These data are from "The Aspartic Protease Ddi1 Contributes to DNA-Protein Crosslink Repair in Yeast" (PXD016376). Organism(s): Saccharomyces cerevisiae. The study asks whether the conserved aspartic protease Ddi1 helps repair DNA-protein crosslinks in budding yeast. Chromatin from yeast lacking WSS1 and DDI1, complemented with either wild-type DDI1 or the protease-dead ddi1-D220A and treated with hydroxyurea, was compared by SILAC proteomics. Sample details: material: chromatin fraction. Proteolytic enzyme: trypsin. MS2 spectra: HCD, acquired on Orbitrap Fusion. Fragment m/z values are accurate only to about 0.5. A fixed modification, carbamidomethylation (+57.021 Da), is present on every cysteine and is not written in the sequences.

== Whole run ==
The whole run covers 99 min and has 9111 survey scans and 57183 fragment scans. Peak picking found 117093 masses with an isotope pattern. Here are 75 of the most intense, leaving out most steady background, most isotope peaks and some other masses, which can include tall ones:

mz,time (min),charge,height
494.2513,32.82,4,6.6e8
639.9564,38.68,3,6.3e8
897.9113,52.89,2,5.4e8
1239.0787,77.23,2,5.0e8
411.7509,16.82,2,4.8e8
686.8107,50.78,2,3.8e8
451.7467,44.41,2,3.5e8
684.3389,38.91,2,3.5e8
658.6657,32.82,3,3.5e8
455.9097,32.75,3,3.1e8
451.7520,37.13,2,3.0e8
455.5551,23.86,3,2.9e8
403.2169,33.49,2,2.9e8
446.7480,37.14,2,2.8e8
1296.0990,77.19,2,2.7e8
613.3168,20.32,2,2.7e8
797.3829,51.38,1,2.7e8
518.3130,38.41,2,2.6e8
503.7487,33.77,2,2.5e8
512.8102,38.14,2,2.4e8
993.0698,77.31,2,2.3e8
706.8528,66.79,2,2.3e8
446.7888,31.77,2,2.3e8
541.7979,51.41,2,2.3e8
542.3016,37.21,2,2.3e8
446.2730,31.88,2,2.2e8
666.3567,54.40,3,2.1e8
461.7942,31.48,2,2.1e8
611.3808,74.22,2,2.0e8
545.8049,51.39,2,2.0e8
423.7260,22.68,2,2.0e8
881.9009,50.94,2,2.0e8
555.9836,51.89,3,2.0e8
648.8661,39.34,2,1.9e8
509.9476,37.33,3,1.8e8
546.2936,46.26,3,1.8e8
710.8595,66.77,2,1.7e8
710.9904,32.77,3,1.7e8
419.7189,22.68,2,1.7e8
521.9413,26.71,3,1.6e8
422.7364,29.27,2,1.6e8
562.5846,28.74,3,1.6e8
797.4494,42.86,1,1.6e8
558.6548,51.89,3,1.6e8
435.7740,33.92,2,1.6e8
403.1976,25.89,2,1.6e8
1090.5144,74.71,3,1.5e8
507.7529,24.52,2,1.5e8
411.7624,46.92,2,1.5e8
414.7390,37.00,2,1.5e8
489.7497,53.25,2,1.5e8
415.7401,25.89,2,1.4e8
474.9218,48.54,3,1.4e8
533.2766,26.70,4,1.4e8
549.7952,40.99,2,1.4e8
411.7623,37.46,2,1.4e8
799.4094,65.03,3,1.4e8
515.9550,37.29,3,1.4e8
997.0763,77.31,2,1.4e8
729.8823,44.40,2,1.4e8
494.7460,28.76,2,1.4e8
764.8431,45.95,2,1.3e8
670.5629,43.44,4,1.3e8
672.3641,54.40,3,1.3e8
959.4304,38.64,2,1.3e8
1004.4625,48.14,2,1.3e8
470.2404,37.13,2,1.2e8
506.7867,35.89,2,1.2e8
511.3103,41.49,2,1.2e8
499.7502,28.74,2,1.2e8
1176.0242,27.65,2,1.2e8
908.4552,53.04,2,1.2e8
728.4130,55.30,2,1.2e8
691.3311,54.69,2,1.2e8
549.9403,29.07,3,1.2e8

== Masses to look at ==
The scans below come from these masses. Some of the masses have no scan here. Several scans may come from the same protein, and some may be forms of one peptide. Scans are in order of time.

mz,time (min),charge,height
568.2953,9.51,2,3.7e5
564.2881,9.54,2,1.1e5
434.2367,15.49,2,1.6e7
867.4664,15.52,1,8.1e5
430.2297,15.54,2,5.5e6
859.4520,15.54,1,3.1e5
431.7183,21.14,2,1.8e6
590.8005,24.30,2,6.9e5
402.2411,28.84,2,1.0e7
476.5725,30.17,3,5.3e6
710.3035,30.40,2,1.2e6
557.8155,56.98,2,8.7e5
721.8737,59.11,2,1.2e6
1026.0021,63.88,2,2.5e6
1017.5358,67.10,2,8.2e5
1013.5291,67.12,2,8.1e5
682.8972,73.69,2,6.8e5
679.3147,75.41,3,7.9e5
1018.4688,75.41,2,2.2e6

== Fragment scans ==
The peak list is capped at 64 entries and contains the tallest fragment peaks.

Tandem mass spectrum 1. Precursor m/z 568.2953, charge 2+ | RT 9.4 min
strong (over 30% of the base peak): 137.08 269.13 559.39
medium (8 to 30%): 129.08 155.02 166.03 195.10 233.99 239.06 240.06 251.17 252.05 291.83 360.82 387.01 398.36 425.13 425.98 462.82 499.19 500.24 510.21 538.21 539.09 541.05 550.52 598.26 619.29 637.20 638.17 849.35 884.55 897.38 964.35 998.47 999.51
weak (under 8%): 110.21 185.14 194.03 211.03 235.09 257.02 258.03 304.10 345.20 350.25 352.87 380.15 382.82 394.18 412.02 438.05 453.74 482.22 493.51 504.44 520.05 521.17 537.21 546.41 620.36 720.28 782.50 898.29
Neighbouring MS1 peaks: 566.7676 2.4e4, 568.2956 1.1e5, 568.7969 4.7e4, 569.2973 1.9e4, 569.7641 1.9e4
Putative IDs:
- HTDAIVTENK[+8.0142] (0.99)
Protein: Gamma-glutamyl phosphate reductase (PRO2, P54885)
Peaks accounted for: prec-H2O²⁺ at 559.39, y1-H2O at 137.08, y2 at 269.13, y1 at 155.02, b2 at 239.06, y9 at 998.47, y4 at 499.19, b5 at 538.21, y2-NH3 at 252.05, b4 at 425.13, y8 at 897.38, b8-H2O at 849.35, b9-NH3 at 964.35, b6 at 637.20, y5 at 598.26, a5 at 510.21, b5 13C at 539.09, y2-H2O at 251.17, y9 13C at 999.51, b6-H2O at 619.29, y7 at 782.50, b7-H2O at 720.28, y8 13C at 898.29, a2 at 211.03, y4-NH3 at 482.22, y3-H2O at 380.15

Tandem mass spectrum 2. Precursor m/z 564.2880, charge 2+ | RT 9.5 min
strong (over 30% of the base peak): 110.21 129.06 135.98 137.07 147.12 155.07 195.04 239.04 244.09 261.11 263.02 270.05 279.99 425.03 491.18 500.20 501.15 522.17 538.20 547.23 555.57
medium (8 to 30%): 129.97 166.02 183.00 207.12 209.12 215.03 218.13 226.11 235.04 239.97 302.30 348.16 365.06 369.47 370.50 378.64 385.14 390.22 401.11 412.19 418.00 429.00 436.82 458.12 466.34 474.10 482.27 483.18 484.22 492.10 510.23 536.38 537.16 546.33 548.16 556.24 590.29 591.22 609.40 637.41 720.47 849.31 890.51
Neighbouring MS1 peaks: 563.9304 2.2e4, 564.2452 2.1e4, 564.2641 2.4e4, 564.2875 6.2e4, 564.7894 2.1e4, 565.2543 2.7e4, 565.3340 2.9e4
Relative to scan 1, the neutral mass is about 8.01 Da lighter. Shared peaks include scan 1's b2, b4, b5 and b6. Shifted by that mass: scan 1's y1 to 147.12, y2 to 261.11, y4 to 491.18, y5 to 590.29.
Putative IDs:
- HTDAIVTENK (0.99)
Protein: Gamma-glutamyl phosphate reductase (PRO2, P54885)
Peaks accounted for: prec-H2O²⁺ at 555.57, y1-H2O at 129.06, y1 at 147.12, y4 at 491.18, y2 at 261.11, b4 at 425.03, b2 at 239.04, b5 at 538.20, y5 at 590.29, a5 at 510.23, y3 at 390.22, b8-H2O at 849.31, b6 at 637.41

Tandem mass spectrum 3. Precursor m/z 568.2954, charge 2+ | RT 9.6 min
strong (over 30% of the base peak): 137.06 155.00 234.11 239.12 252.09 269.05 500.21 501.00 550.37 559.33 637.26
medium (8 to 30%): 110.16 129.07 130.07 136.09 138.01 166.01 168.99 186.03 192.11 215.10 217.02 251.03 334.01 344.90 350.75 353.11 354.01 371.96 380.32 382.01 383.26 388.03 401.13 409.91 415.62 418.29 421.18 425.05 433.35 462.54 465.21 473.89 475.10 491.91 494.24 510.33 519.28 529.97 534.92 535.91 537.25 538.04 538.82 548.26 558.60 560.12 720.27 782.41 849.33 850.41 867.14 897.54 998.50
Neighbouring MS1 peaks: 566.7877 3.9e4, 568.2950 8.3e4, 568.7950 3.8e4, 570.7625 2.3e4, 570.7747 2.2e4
The same precursor as scan 1 and at about the same time. Recurring here: scan 1's b4, b5, b6, y1, y2, y7, y8 and y9.
Putative IDs:
- HTDAIVTENK[+8.0142] (0.99)
Protein: Gamma-glutamyl phosphate reductase (PRO2, P54885)
Peaks accounted for: prec-H2O²⁺ at 559.33, y1-H2O at 137.06, y2 at 269.05, b2 at 239.12, b6 at 637.26, y9²⁺ at 500.21, y2-NH3 at 252.09, y1 at 155.00, y7 at 782.41, y9 at 998.50, y2-H2O at 251.03, b4 at 425.05, b5 at 538.04, b8-H2O at 849.33, y8 at 897.54, b7-H2O at 720.27

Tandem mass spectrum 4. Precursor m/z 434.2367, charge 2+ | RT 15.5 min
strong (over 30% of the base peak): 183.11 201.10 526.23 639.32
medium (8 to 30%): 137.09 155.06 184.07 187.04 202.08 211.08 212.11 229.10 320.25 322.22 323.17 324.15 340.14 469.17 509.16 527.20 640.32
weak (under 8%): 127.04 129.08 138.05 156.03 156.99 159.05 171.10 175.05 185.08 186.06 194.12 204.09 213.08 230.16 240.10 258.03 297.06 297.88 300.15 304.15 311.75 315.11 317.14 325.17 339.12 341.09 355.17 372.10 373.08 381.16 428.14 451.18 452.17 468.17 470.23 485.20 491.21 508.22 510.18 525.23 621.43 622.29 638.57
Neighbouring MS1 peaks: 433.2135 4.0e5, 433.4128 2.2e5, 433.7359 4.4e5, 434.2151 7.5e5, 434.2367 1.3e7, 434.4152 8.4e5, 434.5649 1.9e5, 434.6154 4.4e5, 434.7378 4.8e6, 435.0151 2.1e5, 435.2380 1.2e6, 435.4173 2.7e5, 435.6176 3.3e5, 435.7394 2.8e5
Putative IDs:
- EVLGEQGK[+8.0142] (0.99)
Protein: Pyruvate kinase 1 (CDC19, P00549)
Peaks accounted for: y5 at 526.23, a2 at 201.10, y6 at 639.32, y2 at 212.11, y3-NH3 at 323.17, y5 13C at 527.20, y6 13C at 640.32, y3 at 340.14, b2 at 229.10, y3-H2O at 322.22, y6²⁺ at 320.25, b2-H2O at 211.08, y1-H2O at 137.09, y4 at 469.17, y5-NH3 at 509.16, y1 at 155.06, y4-H2O at 451.18, y5-H2O at 508.22, y2-H2O at 194.12, y6-NH3 at 622.29, y4 13C at 470.23, b4-H2O at 381.16

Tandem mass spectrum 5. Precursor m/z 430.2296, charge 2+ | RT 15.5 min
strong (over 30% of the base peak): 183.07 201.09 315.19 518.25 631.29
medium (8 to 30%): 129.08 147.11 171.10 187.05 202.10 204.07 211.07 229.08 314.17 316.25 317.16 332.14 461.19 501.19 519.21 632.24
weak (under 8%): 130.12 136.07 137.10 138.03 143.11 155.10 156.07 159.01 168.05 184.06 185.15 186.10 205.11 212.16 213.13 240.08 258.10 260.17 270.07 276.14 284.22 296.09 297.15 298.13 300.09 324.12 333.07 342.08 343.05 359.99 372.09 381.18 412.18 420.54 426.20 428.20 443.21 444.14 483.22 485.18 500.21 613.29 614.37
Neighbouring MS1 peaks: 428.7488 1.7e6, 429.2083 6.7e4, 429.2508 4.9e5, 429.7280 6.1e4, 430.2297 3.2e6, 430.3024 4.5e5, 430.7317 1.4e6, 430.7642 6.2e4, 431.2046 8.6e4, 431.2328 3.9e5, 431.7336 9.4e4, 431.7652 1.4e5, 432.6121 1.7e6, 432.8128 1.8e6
Against scan 4, the neutral mass is about 8.01 Da lighter. The peaks in common include that scan's b2. Moved by the same mass: scan 4's y1 to 147.11, y2 to 204.07, y3 to 332.14, y4 to 461.19, y5 to 518.25.
Putative IDs:
- EVLGEQGK (0.99)
Protein: Pyruvate kinase 1 (CDC19, P00549)
Peaks accounted for: y5 at 518.25, a2 at 201.09, y6 at 631.29, y2 at 204.07, y5 13C at 519.21, y3 at 332.14, y6 13C at 632.24, y1 at 147.11, y1-H2O at 129.08, a3 or y3-H2O at 314.17, b2 at 229.08, y2-NH3 at 187.05, y4 at 461.19, b2-H2O at 211.07, y5-NH3 at 501.19, y2-H2O at 186.10, y4-H2O at 443.21, b3-H2O at 324.12, b3 at 342.08, y6-H2O at 613.29, b4-H2O at 381.18

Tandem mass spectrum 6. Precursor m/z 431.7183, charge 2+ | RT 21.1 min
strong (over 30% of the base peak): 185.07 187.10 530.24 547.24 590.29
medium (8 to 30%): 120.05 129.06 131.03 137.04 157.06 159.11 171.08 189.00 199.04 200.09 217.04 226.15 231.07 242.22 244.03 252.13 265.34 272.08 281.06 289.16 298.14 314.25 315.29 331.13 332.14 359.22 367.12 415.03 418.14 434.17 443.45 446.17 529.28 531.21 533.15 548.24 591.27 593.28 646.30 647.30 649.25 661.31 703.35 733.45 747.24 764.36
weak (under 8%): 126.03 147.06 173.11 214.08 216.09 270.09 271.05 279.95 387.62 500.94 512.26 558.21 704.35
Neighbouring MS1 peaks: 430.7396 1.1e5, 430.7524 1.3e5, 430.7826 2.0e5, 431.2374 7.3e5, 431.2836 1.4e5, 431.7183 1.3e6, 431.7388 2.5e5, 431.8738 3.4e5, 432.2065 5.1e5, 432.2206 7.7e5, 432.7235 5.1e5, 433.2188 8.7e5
Putative IDs:
- ESVNTFR[+10.0083] (0.99)
Protein: Gamma-glutamyl phosphate reductase (PRO2, P54885)
Peaks accounted for: y4 at 547.24, y4-NH3 at 530.24, y1 at 185.07, y2 at 332.14, y5 at 646.30, F immonium at 120.05, b2-H2O at 199.04, y4 13C at 548.24, y4-H2O at 529.28, b2 at 217.04, y5 13C at 647.30, a2 at 189.00, y6 at 733.45, y6²⁺ at 367.12, b3-H2O at 298.14

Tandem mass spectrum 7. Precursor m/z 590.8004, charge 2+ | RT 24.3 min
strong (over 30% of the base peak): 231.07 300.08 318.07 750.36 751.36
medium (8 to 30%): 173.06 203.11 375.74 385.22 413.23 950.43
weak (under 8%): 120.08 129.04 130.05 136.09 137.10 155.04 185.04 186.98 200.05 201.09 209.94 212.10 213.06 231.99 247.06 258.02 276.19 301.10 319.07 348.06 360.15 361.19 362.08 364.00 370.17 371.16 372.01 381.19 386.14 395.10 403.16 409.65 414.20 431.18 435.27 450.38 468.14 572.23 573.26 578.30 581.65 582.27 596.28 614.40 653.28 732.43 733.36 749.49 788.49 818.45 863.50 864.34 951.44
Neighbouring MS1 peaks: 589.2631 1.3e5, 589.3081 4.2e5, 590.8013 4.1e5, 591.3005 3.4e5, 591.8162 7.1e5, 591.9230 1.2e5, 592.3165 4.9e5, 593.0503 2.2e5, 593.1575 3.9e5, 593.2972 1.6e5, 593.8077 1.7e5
Putative IDs:
- TESIPGPESQK[+8.0142] (0.99)
Protein: 4-aminobutyrate aminotransferase (UGA1, P17649)
Peaks accounted for: y7 at 750.36, b3-H2O at 300.08, y7 13C at 751.36, b2 at 231.07, b3 at 318.07, a2 at 203.11, b4-H2O at 413.23, y7²⁺ at 375.74, y9 at 950.43, y9 13C at 951.44, y6 at 653.28, a4 at 403.16, y5 at 596.28, y3 at 370.17, y1 at 155.04, y7-H2O at 732.43, b4-H2O 13C at 414.20, b4 at 431.18, y8 at 863.50, y1-H2O at 137.10, y5-H2O at 578.30

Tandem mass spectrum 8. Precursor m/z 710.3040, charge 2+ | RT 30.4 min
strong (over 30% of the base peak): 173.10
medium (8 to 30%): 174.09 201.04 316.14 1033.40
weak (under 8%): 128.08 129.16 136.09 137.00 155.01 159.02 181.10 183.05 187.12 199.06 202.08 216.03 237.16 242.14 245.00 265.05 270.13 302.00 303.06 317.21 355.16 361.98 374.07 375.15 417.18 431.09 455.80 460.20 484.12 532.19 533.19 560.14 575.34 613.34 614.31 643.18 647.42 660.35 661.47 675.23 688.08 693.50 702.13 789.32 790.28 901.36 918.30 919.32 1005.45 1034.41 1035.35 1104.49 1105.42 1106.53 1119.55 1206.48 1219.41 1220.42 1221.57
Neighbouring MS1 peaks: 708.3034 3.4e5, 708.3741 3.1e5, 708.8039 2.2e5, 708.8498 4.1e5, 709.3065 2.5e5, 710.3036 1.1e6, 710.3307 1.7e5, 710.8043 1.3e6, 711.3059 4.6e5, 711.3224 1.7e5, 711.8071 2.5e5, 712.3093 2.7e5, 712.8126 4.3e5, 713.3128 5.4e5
Putative IDs:
- TVDADEEQDFDK[+8.0142] (0.99)
Protein: Gamma-glutamyl phosphate reductase (PRO2, P54885)
Peaks accounted for: a2 at 173.10, b2 at 201.04, b3 at 316.14, y8 at 1033.40, y6 at 789.32, y8 13C at 1034.41, y10 at 1219.41, y9 at 1104.49, y1 at 155.01, y9 13C at 1105.42, y4 at 532.19, y3 at 417.18, y7 at 918.30, y5 at 660.35, y1-H2O at 137.00, y2 at 270.13, y5-NH3 at 643.18, y6 13C at 790.28, b5-H2O at 484.12, y7-NH3 at 901.36, b2-H2O at 183.05

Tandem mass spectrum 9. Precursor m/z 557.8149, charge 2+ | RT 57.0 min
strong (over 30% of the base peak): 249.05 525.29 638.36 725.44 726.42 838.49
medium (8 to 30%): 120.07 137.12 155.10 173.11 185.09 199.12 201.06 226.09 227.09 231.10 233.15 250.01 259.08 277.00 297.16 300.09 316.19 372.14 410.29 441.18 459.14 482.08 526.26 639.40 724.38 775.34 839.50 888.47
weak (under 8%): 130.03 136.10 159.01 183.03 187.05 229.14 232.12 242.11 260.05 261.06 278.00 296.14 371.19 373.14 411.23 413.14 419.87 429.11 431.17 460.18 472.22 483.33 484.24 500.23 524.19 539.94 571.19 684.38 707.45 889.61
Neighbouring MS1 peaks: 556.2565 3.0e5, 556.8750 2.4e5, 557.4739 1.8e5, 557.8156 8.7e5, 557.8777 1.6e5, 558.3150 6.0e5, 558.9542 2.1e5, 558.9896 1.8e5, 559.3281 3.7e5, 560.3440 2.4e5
Putative IDs:
- EFLSLDLAAK[+8.0142] (0.99)
Protein: Gamma-glutamyl phosphate reductase (PRO2, P54885)
Peaks accounted for: y7 at 725.44, a2 at 249.05, y7 13C at 726.42, y8 at 838.49, y6 at 638.36, y5 at 525.29, b2 at 277.00, y8 13C at 839.50, F immonium at 120.07, y3 at 297.16, y4 at 410.29, b2-H2O at 259.08, b3-H2O at 372.14, y1-H2O at 137.12, y5 13C at 526.26, y6 13C at 639.40, b4-H2O at 459.14, y2 at 226.09, y1 at 155.10, y7-H2O at 707.45, y4 13C at 411.23, y8²⁺ at 419.87

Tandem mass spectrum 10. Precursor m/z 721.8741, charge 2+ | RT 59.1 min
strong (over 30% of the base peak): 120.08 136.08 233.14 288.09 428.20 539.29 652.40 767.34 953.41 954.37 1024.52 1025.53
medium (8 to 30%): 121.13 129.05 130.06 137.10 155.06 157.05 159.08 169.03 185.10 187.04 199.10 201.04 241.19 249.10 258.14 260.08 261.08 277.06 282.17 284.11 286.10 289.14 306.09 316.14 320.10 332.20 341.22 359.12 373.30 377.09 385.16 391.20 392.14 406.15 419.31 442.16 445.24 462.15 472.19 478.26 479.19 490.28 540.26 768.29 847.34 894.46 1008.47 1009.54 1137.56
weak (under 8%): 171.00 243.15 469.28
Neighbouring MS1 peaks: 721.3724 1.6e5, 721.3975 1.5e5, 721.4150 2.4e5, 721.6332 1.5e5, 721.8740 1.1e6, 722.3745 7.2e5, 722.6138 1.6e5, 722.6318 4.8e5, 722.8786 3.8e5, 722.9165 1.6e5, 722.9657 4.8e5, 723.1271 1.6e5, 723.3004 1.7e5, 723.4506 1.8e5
Putative IDs:
- GTFIAWDLPTGEK[+8.0142] (0.99)
Protein: 4-aminobutyrate aminotransferase (UGA1, P17649)
Peaks accounted for: y9 at 1024.52, b3-H2O at 288.09, F immonium at 120.08, y8 at 953.41, y5 at 539.29, y9 13C at 1025.53, y7 at 767.34, y6 at 652.40, y8 13C at 954.37, b3 at 306.09, y7 13C at 768.29, y10 at 1137.56, b4 at 419.31, a4 at 391.20, b5-H2O at 472.19, b5 at 490.28, y5 13C at 540.26, y3 at 341.22, y1 at 155.06, y2 at 284.11, y4 at 442.16

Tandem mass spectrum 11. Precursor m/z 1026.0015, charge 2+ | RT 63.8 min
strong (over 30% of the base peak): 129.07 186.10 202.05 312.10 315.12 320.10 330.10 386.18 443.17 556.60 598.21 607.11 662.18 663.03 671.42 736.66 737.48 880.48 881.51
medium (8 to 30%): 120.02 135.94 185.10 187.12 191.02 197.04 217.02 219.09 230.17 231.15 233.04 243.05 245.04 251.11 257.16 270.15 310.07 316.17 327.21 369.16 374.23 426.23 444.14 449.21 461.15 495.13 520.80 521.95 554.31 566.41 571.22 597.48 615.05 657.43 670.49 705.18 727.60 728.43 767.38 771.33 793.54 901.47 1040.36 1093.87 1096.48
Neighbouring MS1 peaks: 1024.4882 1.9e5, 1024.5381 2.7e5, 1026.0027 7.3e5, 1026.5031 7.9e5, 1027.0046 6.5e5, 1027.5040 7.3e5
Putative IDs:
- SNLAGKPVICATQMLESMT (0.99)
Protein: Pyruvate kinase 1 (CDC19, P00549)
Peaks accounted for: b3 at 315.12, b2 at 202.05, b4 at 386.18, b5 at 443.17, b9 at 880.48, y3-H2O at 320.10, y1 at 120.02, y2-H2O at 233.04, y2 at 251.11, b8 at 767.38, b4-NH3 at 369.16, b6 at 571.22, b5-NH3 at 426.23, b2-NH3 at 185.10, b6-NH3 at 554.31

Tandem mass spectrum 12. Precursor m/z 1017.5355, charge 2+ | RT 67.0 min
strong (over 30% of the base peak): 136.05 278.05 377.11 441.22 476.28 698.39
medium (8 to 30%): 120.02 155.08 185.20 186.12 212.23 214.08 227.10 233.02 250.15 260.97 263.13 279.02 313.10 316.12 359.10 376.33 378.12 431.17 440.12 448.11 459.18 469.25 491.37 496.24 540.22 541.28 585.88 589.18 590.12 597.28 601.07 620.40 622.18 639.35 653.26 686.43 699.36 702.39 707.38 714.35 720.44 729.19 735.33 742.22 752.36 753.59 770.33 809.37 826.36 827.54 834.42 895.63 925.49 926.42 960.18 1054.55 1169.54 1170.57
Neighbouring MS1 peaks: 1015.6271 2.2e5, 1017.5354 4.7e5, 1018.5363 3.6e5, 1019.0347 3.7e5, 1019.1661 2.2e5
Putative IDs:
- YNVVYIIDEVQTGVGATGK[+8.0142] (0.99)
Protein: 4-aminobutyrate aminotransferase (UGA1, P17649)
Peaks accounted for: b2 at 278.05, b3 at 377.11, y5 at 441.22, y8 at 698.39, b4 at 476.28, y3 at 313.10, y7 at 597.28, y6 at 540.22, b3 13C at 378.12, y9 at 826.36, b6 at 752.36, y10 at 925.49, b5 at 639.35, y12 at 1169.54, b6-NH3 at 735.33, y9-NH3 at 809.37, y11 at 1054.55, b4-NH3 at 459.18, y6 13C at 541.28, y2 at 212.23, y1 at 155.08, y12 13C at 1170.57, b5-NH3 at 622.18, y10 13C at 926.42, a2 at 250.15, b2-NH3 at 260.97, y8 13C at 699.36, y9 13C at 827.54, b3-H2O at 359.10

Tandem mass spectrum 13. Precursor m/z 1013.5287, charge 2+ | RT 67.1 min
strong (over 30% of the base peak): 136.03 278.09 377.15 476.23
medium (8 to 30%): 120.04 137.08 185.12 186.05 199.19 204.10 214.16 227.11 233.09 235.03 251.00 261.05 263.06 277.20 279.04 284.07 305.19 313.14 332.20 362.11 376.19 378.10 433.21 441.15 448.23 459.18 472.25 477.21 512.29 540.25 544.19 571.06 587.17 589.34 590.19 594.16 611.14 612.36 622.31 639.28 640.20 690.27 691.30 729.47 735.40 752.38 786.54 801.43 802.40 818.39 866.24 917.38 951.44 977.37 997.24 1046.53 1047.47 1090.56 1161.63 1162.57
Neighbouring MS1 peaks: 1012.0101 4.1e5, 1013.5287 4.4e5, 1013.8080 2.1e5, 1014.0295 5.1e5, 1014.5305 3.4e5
Against scan 12, the neutral mass is about 8.01 Da lighter. Shared peaks include scan 12's b2, b3, b4, b5 and b6. Moved by the same mass: that scan's y2 to 204.10, y3 to 305.19, y5 to 433.21, y7 to 589.34, y8 to 690.27.
Putative IDs:
- YNVVYIIDEVQTGVGATGK (0.99)
Protein: 4-aminobutyrate aminotransferase (UGA1, P17649)
Peaks accounted for: b3 at 377.15, b2 at 278.09, b4 at 476.23, y7 at 589.34, y5 at 433.21, y9 at 818.39, y8 at 690.27, b3 13C at 378.10, y3 at 305.19, y10 at 917.38, y12 at 1161.63, b5 at 639.28, y4 at 376.19, b2-NH3 at 261.05, y2 at 204.10, b6-NH3 at 735.40, b6 at 752.38, y7 13C at 590.19, y12 13C at 1162.57, y2-H2O at 186.05, y11 at 1046.53, b4 13C at 477.21, b5-NH3 at 622.31, y8 13C at 691.30, a4 at 448.23, b4-NH3 at 459.18, y11 13C at 1047.47

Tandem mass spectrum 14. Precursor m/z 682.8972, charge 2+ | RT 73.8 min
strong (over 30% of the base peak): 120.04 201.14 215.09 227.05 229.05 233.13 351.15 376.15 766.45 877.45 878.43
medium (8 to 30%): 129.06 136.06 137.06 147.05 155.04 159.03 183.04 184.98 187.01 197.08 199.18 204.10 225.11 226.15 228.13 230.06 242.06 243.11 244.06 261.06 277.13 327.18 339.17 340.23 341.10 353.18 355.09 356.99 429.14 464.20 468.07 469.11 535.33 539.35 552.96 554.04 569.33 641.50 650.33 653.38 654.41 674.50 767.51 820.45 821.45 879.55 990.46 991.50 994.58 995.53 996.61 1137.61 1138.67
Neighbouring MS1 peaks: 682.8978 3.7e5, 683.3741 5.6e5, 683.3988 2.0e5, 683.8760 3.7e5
Putative IDs:
- ELQDLLNSILAK[+8.0142] (0.99)
Protein: Kelch repeat-containing protein 3 (KEL3, Q08979)
Peaks accounted for: a2 at 215.09, y7 at 766.45, y6 at 653.38, y2 at 226.15, b4-H2O at 468.07, y7 13C at 767.51, b2-H2O at 225.11, y9 at 994.58, y5 at 539.35, y3 at 339.17, y1 at 155.04, y6²⁺ at 327.18, b3-H2O at 353.18, y6 13C at 654.41

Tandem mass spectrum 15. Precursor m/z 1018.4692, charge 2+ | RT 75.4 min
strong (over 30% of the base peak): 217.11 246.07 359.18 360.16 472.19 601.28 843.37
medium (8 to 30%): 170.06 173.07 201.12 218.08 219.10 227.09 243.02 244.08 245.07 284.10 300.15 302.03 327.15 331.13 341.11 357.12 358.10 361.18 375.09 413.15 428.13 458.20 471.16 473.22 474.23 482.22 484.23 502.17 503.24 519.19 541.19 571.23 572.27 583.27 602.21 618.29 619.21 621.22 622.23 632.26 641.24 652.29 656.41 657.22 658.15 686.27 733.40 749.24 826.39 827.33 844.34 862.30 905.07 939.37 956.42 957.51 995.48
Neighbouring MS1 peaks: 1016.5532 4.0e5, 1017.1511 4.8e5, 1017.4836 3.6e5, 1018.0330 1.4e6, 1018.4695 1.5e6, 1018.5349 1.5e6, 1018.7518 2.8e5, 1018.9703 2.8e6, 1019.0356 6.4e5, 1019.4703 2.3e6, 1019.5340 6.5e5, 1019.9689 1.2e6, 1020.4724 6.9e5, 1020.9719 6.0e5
Putative IDs:
- AEVSDVGNAILDGADCVMLS (0.90)
Protein: Pyruvate kinase 1 (CDC19, P00549)
Peaks accounted for: a4 at 359.18, b6 at 601.28, b9 at 843.37, b2 at 201.12, y2 at 219.10, b10 at 956.42, b3 at 300.15, b5 at 502.17, b5-H2O at 484.23, b6-H2O at 583.27, b9-NH3 at 826.39, a2 at 173.07

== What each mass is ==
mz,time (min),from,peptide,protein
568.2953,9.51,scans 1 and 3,HTDAIVTENK[+8.0142],PRO2
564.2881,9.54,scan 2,HTDAIVTENK,PRO2
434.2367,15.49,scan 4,EVLGEQGK[+8.0142],CDC19
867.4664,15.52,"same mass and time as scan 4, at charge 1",EVLGEQGK[+8.0142],CDC19
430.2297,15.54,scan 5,EVLGEQGK,CDC19
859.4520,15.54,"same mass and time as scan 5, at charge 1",EVLGEQGK,CDC19
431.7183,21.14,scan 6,ESVNTFR[+10.0083],PRO2
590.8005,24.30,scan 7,TESIPGPESQK[+8.0142],UGA1
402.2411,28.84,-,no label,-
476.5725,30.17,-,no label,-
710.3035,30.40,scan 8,TVDADEEQDFDK[+8.0142],PRO2
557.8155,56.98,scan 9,EFLSLDLAAK[+8.0142],PRO2
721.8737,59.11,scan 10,GTFIAWDLPTGEK[+8.0142],UGA1
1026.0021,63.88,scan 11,SNLAGKPVICATQMLESMT,CDC19
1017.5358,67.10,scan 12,YNVVYIIDEVQTGVGATGK[+8.0142],UGA1
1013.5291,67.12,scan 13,YNVVYIIDEVQTGVGATGK,UGA1
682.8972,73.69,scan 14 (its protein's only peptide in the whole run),ELQDLLNSILAK[+8.0142],KEL3 (rests on one peptide)
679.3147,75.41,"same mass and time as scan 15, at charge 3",AEVSDVGNAILDGADCVMLS,CDC19
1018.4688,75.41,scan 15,AEVSDVGNAILDGADCVMLS,CDC19

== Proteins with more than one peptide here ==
- Scans 1, 2, 3, 6, 8 and 9: 4 peptides of Gamma-glutamyl phosphate reductase (PRO2, P54885). These scans cover residues 150-156, 316-337 and 356-365 of its 456 residues.
- Scans 4, 5, 11 and 15: 3 peptides of Pyruvate kinase 1 (CDC19, P00549). These scans cover residues 226-233, 287-305 and 313-332 of its 500 residues.
- Scans 7, 10, 12 and 13: 3 peptides of 4-aminobutyrate aminotransferase (UGA1, P17649). These scans cover residues 19-29, 288-306 and 409-421 of its 471 residues.